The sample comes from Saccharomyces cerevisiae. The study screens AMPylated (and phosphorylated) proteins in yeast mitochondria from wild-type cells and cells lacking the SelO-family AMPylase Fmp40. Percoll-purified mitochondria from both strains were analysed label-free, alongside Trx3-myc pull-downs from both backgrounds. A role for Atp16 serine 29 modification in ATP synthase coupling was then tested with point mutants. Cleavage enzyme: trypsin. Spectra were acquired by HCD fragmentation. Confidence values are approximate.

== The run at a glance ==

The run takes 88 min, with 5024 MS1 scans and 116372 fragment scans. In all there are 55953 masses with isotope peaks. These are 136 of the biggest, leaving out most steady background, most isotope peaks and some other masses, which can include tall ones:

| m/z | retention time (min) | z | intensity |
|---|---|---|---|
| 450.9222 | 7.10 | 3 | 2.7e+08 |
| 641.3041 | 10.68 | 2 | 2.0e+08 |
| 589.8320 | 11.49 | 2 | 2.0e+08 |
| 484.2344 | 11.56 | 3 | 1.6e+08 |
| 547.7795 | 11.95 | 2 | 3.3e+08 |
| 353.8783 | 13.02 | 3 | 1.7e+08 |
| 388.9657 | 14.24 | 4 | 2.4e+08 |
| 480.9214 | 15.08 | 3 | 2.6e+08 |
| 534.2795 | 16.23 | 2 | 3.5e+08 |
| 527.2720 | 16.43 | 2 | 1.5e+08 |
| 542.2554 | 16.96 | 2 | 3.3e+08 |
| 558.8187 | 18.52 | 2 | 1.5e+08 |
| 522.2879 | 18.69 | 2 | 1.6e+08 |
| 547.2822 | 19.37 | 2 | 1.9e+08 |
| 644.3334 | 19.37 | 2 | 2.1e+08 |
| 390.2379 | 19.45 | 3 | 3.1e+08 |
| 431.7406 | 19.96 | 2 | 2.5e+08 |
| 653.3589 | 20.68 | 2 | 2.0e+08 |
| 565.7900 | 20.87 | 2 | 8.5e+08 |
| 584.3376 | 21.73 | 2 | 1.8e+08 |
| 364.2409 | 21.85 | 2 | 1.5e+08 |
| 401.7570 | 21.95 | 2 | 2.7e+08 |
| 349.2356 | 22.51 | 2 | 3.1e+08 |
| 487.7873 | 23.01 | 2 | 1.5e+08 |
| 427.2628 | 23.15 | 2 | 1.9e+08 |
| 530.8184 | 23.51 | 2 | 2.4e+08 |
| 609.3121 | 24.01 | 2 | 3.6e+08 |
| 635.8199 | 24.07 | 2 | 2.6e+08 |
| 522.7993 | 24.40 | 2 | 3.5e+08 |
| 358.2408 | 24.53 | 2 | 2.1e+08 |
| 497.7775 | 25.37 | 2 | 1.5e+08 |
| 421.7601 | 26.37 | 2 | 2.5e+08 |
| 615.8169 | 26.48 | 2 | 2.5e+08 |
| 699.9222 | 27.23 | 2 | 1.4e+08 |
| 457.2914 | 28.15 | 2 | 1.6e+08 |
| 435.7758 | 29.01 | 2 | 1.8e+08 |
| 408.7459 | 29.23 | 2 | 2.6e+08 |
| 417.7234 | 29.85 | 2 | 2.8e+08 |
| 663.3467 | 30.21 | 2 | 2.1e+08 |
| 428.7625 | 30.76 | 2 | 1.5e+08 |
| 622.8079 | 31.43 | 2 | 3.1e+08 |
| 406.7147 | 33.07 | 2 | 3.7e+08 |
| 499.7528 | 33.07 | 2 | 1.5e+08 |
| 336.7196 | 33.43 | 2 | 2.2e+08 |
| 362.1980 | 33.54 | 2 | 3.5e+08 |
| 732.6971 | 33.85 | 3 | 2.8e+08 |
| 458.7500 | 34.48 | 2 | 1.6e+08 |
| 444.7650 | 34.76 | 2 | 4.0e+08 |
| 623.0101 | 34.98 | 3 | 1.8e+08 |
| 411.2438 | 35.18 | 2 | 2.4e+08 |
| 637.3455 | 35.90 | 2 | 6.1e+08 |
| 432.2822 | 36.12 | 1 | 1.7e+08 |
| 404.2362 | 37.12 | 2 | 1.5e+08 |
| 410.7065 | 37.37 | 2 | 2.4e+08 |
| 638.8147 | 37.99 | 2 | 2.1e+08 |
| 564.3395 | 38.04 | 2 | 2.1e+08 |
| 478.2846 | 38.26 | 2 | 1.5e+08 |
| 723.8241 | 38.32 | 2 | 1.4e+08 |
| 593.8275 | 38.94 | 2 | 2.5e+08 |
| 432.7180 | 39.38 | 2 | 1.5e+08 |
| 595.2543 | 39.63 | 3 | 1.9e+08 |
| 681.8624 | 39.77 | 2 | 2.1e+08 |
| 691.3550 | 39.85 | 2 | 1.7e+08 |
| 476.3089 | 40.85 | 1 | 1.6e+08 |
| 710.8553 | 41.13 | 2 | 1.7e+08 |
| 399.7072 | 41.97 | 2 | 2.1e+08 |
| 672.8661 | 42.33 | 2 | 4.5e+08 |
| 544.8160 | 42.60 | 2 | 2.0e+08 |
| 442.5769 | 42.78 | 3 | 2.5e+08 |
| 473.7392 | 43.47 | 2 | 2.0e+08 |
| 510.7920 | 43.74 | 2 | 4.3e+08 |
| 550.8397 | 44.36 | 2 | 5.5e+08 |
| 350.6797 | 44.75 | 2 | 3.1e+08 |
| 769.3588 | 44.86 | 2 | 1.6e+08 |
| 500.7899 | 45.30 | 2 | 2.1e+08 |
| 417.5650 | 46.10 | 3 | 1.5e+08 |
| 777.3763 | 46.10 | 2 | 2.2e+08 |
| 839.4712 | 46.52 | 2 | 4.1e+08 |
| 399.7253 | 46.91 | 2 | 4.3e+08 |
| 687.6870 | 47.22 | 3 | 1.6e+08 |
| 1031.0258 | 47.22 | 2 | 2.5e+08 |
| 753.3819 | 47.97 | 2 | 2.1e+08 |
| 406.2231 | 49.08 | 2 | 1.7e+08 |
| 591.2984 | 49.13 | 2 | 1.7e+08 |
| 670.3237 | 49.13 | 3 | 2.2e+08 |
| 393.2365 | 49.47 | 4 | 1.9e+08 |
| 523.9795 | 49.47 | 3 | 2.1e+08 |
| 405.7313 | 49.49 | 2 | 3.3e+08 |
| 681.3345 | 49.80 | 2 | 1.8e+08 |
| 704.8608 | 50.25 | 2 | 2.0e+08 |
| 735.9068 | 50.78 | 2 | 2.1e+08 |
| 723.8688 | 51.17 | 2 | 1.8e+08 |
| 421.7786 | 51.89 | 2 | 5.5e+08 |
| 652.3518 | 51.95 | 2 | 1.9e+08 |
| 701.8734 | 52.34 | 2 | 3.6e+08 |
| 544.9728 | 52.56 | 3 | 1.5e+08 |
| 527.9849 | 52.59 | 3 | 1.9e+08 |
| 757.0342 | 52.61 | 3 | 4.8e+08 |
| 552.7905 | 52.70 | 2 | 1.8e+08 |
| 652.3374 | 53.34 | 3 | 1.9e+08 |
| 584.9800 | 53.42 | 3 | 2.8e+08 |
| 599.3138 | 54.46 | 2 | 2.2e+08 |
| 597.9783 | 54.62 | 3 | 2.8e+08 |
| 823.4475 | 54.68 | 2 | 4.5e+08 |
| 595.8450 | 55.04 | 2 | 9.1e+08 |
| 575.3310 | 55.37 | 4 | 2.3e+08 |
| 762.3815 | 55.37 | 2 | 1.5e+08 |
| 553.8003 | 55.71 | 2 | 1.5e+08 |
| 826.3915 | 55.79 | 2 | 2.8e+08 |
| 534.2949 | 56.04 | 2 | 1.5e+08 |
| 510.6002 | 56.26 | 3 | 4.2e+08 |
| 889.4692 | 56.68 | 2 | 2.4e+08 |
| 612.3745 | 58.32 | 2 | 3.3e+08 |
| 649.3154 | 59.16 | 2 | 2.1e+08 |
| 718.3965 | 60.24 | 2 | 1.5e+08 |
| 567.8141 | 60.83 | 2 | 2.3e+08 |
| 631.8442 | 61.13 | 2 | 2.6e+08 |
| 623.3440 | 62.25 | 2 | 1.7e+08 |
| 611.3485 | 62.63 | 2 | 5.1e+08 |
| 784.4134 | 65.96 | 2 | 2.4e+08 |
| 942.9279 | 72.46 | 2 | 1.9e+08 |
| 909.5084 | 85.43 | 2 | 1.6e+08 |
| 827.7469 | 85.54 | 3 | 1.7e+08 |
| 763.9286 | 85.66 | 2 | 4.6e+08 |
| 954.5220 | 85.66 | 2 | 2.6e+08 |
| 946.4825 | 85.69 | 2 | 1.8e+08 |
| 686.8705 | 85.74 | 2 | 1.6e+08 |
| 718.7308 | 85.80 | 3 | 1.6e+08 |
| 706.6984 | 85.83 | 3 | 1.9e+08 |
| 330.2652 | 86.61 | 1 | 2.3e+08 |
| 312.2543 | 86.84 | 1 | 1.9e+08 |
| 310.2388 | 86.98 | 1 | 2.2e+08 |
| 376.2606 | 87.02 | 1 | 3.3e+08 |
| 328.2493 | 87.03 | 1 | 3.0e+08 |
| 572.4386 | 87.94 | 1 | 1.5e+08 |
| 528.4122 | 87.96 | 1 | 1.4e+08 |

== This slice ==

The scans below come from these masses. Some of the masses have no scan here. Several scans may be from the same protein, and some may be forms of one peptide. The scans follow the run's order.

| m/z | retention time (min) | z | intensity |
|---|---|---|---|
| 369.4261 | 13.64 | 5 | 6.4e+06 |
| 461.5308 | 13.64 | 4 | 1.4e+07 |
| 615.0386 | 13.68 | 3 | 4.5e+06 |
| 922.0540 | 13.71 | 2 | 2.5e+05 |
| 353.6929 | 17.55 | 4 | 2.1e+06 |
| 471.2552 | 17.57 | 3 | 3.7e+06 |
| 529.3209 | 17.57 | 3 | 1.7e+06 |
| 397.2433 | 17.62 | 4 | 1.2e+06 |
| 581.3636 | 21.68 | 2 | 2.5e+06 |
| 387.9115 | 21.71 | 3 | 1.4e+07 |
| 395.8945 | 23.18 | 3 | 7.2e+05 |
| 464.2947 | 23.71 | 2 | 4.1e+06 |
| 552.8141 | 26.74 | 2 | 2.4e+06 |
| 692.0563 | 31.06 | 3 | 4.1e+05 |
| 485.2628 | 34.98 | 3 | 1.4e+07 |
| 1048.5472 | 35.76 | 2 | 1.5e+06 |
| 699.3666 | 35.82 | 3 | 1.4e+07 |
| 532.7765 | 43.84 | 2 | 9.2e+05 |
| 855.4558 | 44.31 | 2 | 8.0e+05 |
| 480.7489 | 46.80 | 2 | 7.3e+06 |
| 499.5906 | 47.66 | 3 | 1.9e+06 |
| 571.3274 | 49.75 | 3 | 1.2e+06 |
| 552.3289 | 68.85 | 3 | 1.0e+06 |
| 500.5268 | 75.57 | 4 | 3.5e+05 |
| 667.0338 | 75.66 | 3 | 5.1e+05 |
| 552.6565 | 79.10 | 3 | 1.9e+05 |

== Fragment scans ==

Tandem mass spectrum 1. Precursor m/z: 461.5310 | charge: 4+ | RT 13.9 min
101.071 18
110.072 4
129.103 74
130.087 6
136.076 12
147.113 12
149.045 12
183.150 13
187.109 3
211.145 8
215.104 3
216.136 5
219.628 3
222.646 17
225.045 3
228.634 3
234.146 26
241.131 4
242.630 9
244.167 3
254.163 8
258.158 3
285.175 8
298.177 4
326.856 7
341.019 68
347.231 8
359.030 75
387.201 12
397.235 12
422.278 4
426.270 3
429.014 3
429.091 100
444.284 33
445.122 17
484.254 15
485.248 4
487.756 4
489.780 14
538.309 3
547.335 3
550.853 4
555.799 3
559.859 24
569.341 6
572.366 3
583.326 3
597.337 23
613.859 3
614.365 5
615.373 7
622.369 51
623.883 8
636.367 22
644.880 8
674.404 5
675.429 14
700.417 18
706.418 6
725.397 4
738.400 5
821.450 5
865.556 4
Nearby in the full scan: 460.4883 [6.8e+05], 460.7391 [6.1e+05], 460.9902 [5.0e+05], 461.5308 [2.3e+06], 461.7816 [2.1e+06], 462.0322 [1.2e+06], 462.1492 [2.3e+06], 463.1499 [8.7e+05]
Possible identities:
- TREPLQPRPPVKPLSK (0.99)
Source protein: Small ribosomal subunit protein mS27 (MRP13, P12686)
Peak identities: 129.103 y1-H2O, 444.284 y4, 234.146 y2, 559.859 y10++, 597.337 b5, 636.367 b11++, 700.417 b12++, 101.071 immonium Q, 222.646 y4++, 484.254 b4, 489.780 b8++, 675.429 internal PRPPVK, 387.201 b3, 147.113 y1, 242.630 b4++, 623.883 y11++, 347.231 y3, 615.373 y11-NH3++, 326.856 b8+++, 130.087 y1-NH3, 569.341 a5, 216.136 y2-H2O, 550.853 y10-H2O++, 298.177 internal PLS, 241.131 b2-NH3, 725.397 b6, 865.556 y8, 422.278 internal PPVK, 538.309 b9++, 547.335 internal PRPPV, 258.158 b2, 426.270 y4-H2O

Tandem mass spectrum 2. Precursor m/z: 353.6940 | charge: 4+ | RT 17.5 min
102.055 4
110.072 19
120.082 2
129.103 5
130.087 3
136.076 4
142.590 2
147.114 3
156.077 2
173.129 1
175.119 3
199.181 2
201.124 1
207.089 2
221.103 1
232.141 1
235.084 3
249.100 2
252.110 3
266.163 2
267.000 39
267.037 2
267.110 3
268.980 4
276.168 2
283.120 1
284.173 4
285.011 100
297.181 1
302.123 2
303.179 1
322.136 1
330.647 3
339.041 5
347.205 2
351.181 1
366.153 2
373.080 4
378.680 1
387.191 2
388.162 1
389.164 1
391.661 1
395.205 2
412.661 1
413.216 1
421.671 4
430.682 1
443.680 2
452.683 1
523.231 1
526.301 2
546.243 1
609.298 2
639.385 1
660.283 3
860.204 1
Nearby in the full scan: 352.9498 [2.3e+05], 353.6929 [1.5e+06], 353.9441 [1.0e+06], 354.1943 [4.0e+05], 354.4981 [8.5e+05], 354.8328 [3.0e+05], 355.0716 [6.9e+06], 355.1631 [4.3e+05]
Possible identities:
- NHVN[Deamidated]GHLLLEHK (0.95)
Source protein: Uncharacterized hydrolase YOR131C (YOR131C, Q12486)
Peak identities: 110.072 immonium H, 129.103 y1-H2O, 284.173 y2, 102.055 immonium E, 330.647 b6++, 252.110 b2, 235.084 b2-NH3, 147.114 y1, 660.283 b6, 130.087 y1-NH3, 387.191 b7++, 266.163 y2-H2O, 526.301 y4, 142.590 y2++, 395.205 y3-H2O, 639.385 y5, 322.136 b6-NH3++, 523.231 b5, 413.216 y3, 297.181 y7+++, 378.680 b7-NH3++, 351.181 b3

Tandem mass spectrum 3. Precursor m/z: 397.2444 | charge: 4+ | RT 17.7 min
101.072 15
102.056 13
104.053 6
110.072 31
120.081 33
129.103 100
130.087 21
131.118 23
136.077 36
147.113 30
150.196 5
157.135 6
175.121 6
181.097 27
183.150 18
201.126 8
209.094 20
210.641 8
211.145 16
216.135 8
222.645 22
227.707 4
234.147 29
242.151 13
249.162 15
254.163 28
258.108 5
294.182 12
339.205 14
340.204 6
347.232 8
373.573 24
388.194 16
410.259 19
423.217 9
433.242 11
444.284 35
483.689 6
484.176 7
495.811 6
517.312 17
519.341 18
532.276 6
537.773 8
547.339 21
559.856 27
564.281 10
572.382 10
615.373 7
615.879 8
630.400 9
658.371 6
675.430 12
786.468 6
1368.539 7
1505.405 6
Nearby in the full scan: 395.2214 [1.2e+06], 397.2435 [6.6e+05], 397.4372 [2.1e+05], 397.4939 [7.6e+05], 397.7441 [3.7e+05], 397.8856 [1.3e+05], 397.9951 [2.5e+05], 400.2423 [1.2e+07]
Relative to scan 1, the neutral mass is about 257.15 Da lighter. Shared peaks include that scan's y1, y2, y3, y4, y4++ and y10++.
Possible identities:
- EPLQPRPPVKPLSK (0.90)
Source protein: Small ribosomal subunit protein mS27 (MRP13, P12686)
Peak identities: 129.103 y1-H2O, 444.284 y4, 147.113 y1, 234.147 y2, 559.856 y10++, 373.573 y10+++, 222.645 y4++, 130.087 y1-NH3, 547.339 internal PRPPV, 209.094 b2-H2O, 101.072 immonium Q, 339.205 internal PLQ, 102.056 a1, 294.182 internal PPV, 675.430 internal PRPPVK, 572.382 y5, 347.232 y3, 615.879 y11-NH3++ iso1, 216.135 y2-H2O, 615.373 y11-NH3++

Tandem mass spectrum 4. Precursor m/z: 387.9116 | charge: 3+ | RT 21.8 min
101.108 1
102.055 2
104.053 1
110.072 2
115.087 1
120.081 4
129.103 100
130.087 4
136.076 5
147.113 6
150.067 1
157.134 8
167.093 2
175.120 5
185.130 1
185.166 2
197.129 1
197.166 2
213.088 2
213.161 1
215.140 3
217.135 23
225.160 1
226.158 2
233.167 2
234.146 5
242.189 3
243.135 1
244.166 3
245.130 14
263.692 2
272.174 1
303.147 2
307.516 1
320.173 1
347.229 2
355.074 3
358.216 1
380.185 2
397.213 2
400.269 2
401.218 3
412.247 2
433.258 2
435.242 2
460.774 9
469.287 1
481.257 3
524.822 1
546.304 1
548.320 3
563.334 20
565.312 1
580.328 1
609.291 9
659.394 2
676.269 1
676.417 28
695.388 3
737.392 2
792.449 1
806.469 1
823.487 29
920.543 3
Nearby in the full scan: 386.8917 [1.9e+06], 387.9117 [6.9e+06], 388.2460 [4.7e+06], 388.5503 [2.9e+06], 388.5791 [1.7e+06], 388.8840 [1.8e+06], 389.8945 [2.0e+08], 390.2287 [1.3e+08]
Possible identities:
- LKPFIYRPK (0.99)
Source protein: Small ribosomal subunit protein mS27 (MRP13, P12686)
Peak identities: 129.103 y1-H2O, 823.487 y6, 676.417 y5, 563.334 y4, 460.774 y7++, 147.113 y1, 136.076 immonium Y, 120.081 immonium F, 130.087 y1-NH3, 920.543 y7, 242.189 b2, 244.166 y2, 433.258 internal IYR, 659.394 y5-NH3, 400.269 y3, 226.158 y2-H2O, 412.247 y6++, 546.304 y4-NH3, 580.328 internal FIYR, 101.108 immonium K, 524.822 y8++, 307.516 y7+++, 358.216 internal PFI, 225.160 b2-NH3, 469.287 b4-NH3

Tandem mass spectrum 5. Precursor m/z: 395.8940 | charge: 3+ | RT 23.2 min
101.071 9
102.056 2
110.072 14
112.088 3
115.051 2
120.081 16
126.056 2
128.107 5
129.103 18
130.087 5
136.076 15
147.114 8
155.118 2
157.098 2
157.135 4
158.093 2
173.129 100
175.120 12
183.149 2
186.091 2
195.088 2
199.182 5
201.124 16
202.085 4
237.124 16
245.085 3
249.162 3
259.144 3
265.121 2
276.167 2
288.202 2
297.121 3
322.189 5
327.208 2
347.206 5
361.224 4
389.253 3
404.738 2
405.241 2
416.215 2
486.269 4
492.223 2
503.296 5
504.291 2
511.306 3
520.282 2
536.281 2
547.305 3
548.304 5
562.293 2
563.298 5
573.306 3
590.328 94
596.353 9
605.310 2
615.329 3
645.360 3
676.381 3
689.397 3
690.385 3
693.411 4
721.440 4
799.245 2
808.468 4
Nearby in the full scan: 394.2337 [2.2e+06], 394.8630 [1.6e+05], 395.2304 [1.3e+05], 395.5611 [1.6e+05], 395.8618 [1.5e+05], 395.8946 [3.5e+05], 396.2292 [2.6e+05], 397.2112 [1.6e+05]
Possible identities:
- TYISPIHVQK (0.80)
- other (0.20)
Source protein: Small ribosomal subunit protein mS27 (MRP13, P12686), if the peptide is right
Peak identities: 129.103 y1-H2O, 237.124 a2, 136.076 immonium Y, 110.072 immonium H, 101.071 immonium Q, 147.114 y1, 130.087 y1-NH3, 721.440 y6, 361.224 y6++, 808.468 y7, 511.306 y4, 562.293 b5, 520.282 b9++, 265.121 b2, 404.738 y7++

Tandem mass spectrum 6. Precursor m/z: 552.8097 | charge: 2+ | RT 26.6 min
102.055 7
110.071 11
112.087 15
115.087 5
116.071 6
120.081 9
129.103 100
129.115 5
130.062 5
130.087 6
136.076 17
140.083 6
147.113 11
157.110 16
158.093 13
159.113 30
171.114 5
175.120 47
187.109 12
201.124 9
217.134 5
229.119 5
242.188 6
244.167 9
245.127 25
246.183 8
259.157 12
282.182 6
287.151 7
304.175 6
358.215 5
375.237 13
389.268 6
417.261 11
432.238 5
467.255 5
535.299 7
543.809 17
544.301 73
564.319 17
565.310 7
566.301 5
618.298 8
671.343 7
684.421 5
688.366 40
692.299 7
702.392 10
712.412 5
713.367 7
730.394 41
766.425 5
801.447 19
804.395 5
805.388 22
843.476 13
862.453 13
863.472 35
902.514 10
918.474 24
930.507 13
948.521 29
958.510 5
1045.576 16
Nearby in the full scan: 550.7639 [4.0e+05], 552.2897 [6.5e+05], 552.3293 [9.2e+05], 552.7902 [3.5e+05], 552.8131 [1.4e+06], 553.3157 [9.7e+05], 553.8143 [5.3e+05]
Possible identities:
- RFIPSELSR (0.90)
Source protein: Uncharacterized hydrolase YOR131C (YOR131C, Q12486)
Peak identities: 544.301 parent-NH3++, 175.120 y1, 730.394 b6, 688.366 y6, 948.521 y8, 245.127 y2-NH3, 801.447 y7, 543.809 parent-H2O++, 157.110 y1-H2O, 112.087 immonium R-NH3, 158.093 y1-NH3, 843.476 b7, 930.507 b8, 375.237 y3, 417.261 b3, 902.514 a8, 702.392 a6, 120.081 immonium F, 201.124 internal LS, 287.151 b2-NH3, 102.055 immonium E, 671.343 y6-NH3, 713.367 b6-NH3, 389.268 a3, 304.175 b2, 358.215 y3-NH3, 129.115 a1

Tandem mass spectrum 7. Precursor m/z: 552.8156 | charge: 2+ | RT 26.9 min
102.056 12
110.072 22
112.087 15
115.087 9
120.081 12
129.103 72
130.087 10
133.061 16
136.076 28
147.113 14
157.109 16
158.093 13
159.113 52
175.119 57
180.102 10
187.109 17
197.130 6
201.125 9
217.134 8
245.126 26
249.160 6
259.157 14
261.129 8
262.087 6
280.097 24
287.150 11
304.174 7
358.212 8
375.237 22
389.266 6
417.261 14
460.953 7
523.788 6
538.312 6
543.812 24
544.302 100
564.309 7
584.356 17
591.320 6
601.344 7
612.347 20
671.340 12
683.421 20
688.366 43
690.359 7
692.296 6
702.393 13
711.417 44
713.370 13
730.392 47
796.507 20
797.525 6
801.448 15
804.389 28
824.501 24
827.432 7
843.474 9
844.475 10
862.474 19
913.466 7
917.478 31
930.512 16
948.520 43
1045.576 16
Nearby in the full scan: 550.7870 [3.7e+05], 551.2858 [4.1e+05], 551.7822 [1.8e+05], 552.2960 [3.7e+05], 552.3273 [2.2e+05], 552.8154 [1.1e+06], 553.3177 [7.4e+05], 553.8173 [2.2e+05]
Same precursor as scan 6 and at about the same time. The peaks in common include that scan's b6, b7, b8, y1, y3, y6, y7 and y8.
Possible identities:
- RFIPSELSR (0.99)
Source protein: Uncharacterized hydrolase YOR131C (YOR131C, Q12486)
Peak identities: 544.302 parent-NH3++, 175.119 y1, 730.392 b6, 948.520 y8, 688.366 y6, 245.126 y2-NH3, 543.812 parent-H2O++, 375.237 y3, 930.512 b8, 157.109 y1-H2O, 112.087 immonium R-NH3, 801.448 y7, 417.261 b3, 158.093 y1-NH3, 713.370 b6-NH3, 702.393 a6, 120.081 immonium F, 102.056 immonium E, 671.340 y6-NH3, 287.150 b2-NH3, 201.125 internal LS, 843.474 b7, 358.212 y3-NH3, 601.344 b5, 304.174 b2, 389.266 a3, 591.320 y5

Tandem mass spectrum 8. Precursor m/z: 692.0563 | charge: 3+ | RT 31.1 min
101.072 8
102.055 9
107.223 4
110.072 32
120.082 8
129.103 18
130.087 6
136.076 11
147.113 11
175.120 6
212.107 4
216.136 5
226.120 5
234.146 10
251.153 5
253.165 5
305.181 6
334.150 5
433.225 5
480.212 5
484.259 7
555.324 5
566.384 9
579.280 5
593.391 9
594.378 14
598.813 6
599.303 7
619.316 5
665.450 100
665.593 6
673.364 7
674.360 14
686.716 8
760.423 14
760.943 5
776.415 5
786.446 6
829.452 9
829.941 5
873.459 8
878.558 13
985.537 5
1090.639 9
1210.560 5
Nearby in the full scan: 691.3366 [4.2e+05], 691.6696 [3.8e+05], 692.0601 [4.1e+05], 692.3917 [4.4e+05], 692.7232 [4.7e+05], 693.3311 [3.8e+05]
Possible identities:
- EFRPTKPQPDPLLHIASK (0.90)
Source protein: Uncharacterized hydrolase YOR131C (YOR131C, Q12486)
Peak identities: 110.072 immonium H, 129.103 y1-H2O, 760.423 b13++, 878.558 y8, 147.113 y1, 234.146 y2, 102.055 a1, 1090.639 y10, 101.072 immonium Q, 120.082 immonium F, 484.259 b8-NH3++, 598.813 b10++, 305.181 y3, 130.087 y1-NH3, 555.324 y5, 216.136 y2-H2O, 433.225 b3

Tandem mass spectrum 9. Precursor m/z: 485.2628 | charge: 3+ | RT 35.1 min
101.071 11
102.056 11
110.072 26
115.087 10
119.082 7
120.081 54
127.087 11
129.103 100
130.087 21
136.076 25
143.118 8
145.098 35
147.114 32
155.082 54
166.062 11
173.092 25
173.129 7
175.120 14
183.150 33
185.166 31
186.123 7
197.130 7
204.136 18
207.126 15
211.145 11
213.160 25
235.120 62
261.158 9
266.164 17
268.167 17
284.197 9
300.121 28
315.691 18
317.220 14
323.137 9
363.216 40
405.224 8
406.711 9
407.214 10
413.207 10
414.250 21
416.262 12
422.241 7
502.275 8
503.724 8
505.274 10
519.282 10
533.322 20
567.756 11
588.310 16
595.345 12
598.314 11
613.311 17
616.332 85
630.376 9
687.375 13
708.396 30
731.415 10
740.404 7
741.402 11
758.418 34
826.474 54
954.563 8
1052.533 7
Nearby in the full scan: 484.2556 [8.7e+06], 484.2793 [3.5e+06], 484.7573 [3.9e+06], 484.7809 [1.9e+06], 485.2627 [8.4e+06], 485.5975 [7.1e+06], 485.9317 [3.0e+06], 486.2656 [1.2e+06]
Possible identities: not identified

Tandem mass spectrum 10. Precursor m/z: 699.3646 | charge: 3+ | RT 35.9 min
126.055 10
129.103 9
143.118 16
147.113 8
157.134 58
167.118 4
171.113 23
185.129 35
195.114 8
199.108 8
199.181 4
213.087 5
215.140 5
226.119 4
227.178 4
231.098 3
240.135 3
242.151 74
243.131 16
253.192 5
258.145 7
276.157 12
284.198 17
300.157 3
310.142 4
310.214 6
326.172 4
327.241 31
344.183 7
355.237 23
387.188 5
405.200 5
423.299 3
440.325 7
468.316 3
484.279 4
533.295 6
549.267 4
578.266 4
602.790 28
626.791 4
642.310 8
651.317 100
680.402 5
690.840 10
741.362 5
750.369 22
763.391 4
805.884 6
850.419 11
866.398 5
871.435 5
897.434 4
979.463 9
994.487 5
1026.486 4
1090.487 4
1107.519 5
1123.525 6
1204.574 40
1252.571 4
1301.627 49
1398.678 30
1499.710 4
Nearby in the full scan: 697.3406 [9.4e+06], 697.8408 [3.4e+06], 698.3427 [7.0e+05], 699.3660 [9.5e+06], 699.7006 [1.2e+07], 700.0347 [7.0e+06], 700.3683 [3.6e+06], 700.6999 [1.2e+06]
Possible identities:
- ALGLLETPPPQESTEKEEK (0.99)
Source protein: Small ribosomal subunit protein mS27 (MRP13, P12686)
Peak identities: 651.317 y11++, 242.151 b3, 157.134 a2, 1301.627 y11, 1204.574 y10, 185.129 b2, 327.241 a4, 1398.678 y12, 602.790 y10++, 355.237 b4, 171.113 internal LG, 750.369 y13++, 284.198 internal LGL, 143.118 internal LG-CO, 276.157 y2, 850.419 y7, 690.840 y12-H2O++, 979.463 y8, 129.103 y1-H2O, 195.114 internal PP, 642.310 y11-H2O++, 147.113 y1, 199.108 internal TP, 258.145 y2-H2O, 344.183 internal LET, 440.325 a5, 805.884 y14-H2O++, 533.295 y4, 871.435 y15++, 1107.519 y9, 387.188 y3-H2O, 213.087 internal ET-H2O, 680.402 b7-H2O, 405.200 y3, 741.362 y13-H2O++, 326.172 internal LET-H2O, 549.267 internal PPPQE, 1090.487 y9-NH3, 167.118 b2-H2O, 227.178 internal LL, 199.181 internal LL-CO, 226.119 internal PQ, 763.391 y6, 231.098 internal ET, 468.316 b5

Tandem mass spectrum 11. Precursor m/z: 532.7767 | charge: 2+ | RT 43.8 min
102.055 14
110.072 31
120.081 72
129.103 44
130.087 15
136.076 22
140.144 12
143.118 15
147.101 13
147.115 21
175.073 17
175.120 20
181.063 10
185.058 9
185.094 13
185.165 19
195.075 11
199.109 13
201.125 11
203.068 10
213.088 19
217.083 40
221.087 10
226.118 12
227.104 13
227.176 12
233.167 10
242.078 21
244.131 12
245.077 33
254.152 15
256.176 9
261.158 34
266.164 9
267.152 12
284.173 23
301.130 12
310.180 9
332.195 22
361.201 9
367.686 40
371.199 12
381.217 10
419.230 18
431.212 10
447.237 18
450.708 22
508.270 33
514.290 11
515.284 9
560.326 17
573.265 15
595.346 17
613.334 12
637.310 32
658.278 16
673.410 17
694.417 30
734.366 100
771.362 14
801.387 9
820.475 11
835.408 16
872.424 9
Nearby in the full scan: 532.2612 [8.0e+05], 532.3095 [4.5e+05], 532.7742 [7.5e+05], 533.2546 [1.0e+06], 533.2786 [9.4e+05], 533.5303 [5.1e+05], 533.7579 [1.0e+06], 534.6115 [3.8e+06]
Possible identities:
- DEFLIYHK (0.99)
Source protein: Small ribosomal subunit protein mS27 (MRP13, P12686)
Peak identities: 120.081 immonium F, 129.103 y1-H2O, 217.083 a2, 245.077 b2, 110.072 immonium H, 284.173 y2, 450.708 b7-H2O++, 136.076 immonium Y, 147.115 y1, 447.237 y3, 673.410 y5, 560.326 y4, 130.087 y1-NH3, 102.055 immonium E, 820.475 y6, 266.164 y2-H2O

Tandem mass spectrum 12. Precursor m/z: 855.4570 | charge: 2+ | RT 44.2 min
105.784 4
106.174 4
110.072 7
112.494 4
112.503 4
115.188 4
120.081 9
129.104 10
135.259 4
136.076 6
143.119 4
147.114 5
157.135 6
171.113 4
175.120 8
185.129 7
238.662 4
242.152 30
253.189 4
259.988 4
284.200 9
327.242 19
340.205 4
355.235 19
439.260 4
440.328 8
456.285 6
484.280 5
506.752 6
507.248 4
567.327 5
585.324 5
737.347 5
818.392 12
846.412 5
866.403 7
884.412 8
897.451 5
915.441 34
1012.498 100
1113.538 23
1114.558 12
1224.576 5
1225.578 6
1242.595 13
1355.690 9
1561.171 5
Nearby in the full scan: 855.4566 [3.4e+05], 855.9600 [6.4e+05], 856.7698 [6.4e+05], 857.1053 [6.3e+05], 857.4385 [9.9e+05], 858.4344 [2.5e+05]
Relative to scan 10, this peptide measures about 386.17 Da lighter. The peaks in common include scan 10's b2, b3, b4 and y1. Shifted by that mass: that scan's y10 to 818.392 (y7 here), y11 to 915.441 (y8 here), y12 to 1012.498 (y9 here).
Possible identities:
- ALGLLETPPPQESTEK (0.99)
Source protein: Small ribosomal subunit protein mS27 (MRP13, P12686)
Peak identities: 1012.498 y9, 915.441 y8, 242.152 b3, 1113.538 y10, 327.242 a4, 355.235 b4, 1242.595 y11, 818.392 y7, 129.104 y1-H2O, 284.200 internal LGL, 1355.690 y12, 185.129 b2, 157.135 a2, 506.752 y9++, 1225.578 y11-NH3, 147.114 y1, 1224.576 y11-H2O, 171.113 internal LG, 143.119 internal LG-CO

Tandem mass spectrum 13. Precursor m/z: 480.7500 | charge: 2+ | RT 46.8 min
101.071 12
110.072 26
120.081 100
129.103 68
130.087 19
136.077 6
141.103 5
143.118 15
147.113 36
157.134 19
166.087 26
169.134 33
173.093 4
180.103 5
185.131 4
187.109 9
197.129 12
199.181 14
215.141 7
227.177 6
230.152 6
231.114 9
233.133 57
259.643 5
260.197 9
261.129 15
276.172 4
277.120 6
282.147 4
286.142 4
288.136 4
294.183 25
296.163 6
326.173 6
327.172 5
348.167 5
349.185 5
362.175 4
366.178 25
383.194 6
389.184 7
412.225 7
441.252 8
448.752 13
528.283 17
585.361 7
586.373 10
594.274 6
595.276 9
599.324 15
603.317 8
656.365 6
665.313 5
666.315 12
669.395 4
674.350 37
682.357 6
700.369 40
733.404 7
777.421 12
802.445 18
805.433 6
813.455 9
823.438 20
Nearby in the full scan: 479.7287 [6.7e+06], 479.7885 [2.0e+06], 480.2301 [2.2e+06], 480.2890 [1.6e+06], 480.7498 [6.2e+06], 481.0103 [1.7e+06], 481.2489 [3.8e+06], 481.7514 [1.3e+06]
Possible identities:
- M[Oxidation]LTASFFK (0.99)
Source protein: Small ribosomal subunit protein mS27 (MRP13, P12686)
Peak identities: 120.081 immonium F, 129.103 y1-H2O, 233.133 a2, 700.369 y6, 147.113 y1, 294.183 y2, 130.087 y1-NH3, 528.283 y4, 261.129 b2, 599.324 y5, 448.752 parent-CH4SO++, 197.129 b2-CH4SO, 813.455 y7, 441.252 y3, 603.317 b6-CH4SO, 682.357 y6-H2O, 276.172 y2-H2O, 362.175 b3

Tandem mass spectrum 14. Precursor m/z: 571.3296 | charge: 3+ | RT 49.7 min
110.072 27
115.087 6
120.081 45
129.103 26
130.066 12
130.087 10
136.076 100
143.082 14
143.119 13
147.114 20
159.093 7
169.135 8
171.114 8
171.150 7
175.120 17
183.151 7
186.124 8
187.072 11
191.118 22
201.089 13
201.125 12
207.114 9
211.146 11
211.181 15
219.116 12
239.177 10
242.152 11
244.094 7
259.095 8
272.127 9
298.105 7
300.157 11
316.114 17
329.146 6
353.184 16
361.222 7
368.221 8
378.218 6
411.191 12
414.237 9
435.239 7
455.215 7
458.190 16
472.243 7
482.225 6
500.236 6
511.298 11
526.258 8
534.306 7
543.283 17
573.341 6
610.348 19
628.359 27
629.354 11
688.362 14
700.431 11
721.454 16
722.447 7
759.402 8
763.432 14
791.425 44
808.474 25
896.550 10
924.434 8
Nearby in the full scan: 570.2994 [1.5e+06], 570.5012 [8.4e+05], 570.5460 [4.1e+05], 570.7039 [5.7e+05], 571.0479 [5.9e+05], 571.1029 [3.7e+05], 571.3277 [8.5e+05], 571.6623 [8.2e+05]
Possible identities:
- RAIWTYISPIHVQK (0.90)
Source protein: Small ribosomal subunit protein mS27 (MRP13, P12686)
Peak identities: 136.076 immonium Y, 791.425 b6, 628.359 b5, 110.072 immonium H, 129.103 y1-H2O, 808.474 y7, 147.114 y1, 610.348 b5-H2O, 763.432 a6, 511.298 y4, 130.087 y1-NH3, 159.093 immonium W, 435.239 internal SPIH, 534.306 y9-NH3++, 361.222 y6++

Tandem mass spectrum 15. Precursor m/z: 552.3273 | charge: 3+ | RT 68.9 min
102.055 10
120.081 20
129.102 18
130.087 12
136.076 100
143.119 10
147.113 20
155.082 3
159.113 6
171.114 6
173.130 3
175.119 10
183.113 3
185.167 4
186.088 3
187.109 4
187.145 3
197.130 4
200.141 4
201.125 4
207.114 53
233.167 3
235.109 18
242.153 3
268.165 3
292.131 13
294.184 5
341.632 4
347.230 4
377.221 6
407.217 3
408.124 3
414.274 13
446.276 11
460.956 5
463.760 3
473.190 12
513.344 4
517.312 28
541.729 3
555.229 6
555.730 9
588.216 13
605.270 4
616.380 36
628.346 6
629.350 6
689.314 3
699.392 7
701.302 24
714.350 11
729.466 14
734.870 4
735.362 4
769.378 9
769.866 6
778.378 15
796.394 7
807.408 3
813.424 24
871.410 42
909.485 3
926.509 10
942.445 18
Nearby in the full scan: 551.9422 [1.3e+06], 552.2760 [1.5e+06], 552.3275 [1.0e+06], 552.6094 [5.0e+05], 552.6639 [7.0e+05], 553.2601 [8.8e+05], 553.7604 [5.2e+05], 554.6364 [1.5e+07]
Possible identities:
- KNNTGLANILVATLGR (0.99)
Source protein: Small ribosomal subunit protein mS27 (MRP13, P12686)
Peak identities: 616.380 y6, 517.312 y5, 813.424 b8, 729.466 y7, 446.276 y4, 175.119 y1, 926.509 b9, 796.394 b8-NH3, 628.346 b6, 463.760 b9++, 407.217 b8++, 909.485 b9-NH3, 242.153 internal GLA

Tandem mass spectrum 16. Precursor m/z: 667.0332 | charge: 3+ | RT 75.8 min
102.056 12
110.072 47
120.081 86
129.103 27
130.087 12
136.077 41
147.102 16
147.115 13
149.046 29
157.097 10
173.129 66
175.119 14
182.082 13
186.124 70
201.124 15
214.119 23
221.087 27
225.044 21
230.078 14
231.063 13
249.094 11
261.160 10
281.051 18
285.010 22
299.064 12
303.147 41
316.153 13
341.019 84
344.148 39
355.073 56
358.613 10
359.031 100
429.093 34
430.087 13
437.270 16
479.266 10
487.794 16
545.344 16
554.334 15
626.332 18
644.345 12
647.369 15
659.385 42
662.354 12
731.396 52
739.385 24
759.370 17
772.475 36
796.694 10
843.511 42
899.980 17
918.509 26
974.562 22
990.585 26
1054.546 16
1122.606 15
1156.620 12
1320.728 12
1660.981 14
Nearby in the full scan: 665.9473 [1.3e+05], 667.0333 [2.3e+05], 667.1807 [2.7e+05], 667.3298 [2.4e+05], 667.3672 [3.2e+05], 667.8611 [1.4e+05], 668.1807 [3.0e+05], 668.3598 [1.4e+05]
Possible identities:
- SIDILHFIDTLPTEKEK (0.90)
Source protein: Uncharacterized hydrolase YOR131C (YOR131C, Q12486)
Peak identities: 120.081 immonium F, 173.129 a2, 731.396 y6, 110.072 immonium H, 129.103 y1-H2O, 899.980 y15++, 1054.546 b9, 201.124 b2, 316.153 b3, 147.115 y1, 1320.728 y11, 130.087 y1-NH3, 102.056 immonium E, 1156.620 y10-NH3, 479.266 internal DILH

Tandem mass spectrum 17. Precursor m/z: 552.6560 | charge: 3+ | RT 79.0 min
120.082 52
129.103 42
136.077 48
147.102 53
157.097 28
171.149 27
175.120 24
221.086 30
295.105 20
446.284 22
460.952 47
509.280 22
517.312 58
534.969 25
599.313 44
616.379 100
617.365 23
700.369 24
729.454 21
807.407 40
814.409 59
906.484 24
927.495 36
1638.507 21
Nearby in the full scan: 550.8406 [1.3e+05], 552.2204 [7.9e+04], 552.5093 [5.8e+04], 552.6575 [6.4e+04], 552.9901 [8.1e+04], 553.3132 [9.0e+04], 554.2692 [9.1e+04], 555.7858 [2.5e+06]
Possible identities:
- KN[Deamidated]NTGLANILVATLGR (0.40)
- KNN[Deamidated]TGLANILVATLGR (0.40)
- other (0.20)
Too few site-determining ions to place the modification firmly.
Source protein: Small ribosomal subunit protein mS27 (MRP13, P12686), if the peptide is right
Peak identities (top candidate): 616.379 y6, 814.409 b8, 517.312 y5, 927.495 b9, 700.369 b7, 175.120 y1

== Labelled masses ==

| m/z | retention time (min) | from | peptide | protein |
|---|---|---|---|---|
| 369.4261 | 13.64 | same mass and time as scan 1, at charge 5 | TREPLQPRPPVKPLSK | MRP13 |
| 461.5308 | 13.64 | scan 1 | TREPLQPRPPVKPLSK | MRP13 |
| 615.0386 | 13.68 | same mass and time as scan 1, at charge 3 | TREPLQPRPPVKPLSK | MRP13 |
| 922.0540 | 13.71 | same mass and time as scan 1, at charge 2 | TREPLQPRPPVKPLSK | MRP13 |
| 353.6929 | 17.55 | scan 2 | NHVN[Deamidated]GHLLLEHK | YOR131C |
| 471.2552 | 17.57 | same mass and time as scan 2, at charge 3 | NHVN[Deamidated]GHLLLEHK | YOR131C |
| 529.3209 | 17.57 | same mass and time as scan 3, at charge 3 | EPLQPRPPVKPLSK | MRP13 |
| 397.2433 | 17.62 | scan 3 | EPLQPRPPVKPLSK | MRP13 |
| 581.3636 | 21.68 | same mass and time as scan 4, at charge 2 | LKPFIYRPK | MRP13 |
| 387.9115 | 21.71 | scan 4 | LKPFIYRPK | MRP13 |
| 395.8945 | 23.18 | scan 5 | TYISPIHVQK (uncertain) | MRP13, if the peptide is right |
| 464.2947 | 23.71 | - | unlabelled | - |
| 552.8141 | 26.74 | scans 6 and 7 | RFIPSELSR | YOR131C |
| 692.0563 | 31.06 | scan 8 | EFRPTKPQPDPLLHIASK | YOR131C |
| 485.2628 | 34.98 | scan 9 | unlabelled | - |
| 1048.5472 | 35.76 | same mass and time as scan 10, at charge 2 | ALGLLETPPPQESTEKEEK | MRP13 |
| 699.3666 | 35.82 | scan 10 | ALGLLETPPPQESTEKEEK | MRP13 |
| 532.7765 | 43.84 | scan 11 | DEFLIYHK | MRP13 |
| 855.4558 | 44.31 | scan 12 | ALGLLETPPPQESTEK | MRP13 |
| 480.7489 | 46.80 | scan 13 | M[Oxidation]LTASFFK | MRP13 |
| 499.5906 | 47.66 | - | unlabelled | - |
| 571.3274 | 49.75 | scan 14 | RAIWTYISPIHVQK | MRP13 |
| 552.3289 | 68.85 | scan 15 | KNNTGLANILVATLGR | MRP13 |
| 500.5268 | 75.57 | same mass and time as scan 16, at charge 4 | SIDILHFIDTLPTEKEK | YOR131C |
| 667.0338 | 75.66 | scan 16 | SIDILHFIDTLPTEKEK | YOR131C |
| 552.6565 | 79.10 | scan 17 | KN[Deamidated]NTGLANILVATLGR (only a guess) | MRP13, if the peptide is right |

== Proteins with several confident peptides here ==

- Scans 1, 3, 4, 10, 11, 12, 13, 14 and 15: 9 peptides of Small ribosomal subunit protein mS27 (MRP13, P12686). These scans cover residues 49-56, 61-69, 84-99, 131-152, 222-237 and 321-339 of its 339 residues. Scans 5 and 17 may belong here too.
- Scans 2, 6, 7, 8 and 16: 4 peptides of Uncharacterized hydrolase YOR131C (YOR131C, Q12486). These scans cover residues 45-61, 116-124, 132-149 and 182-193 of its 218 residues.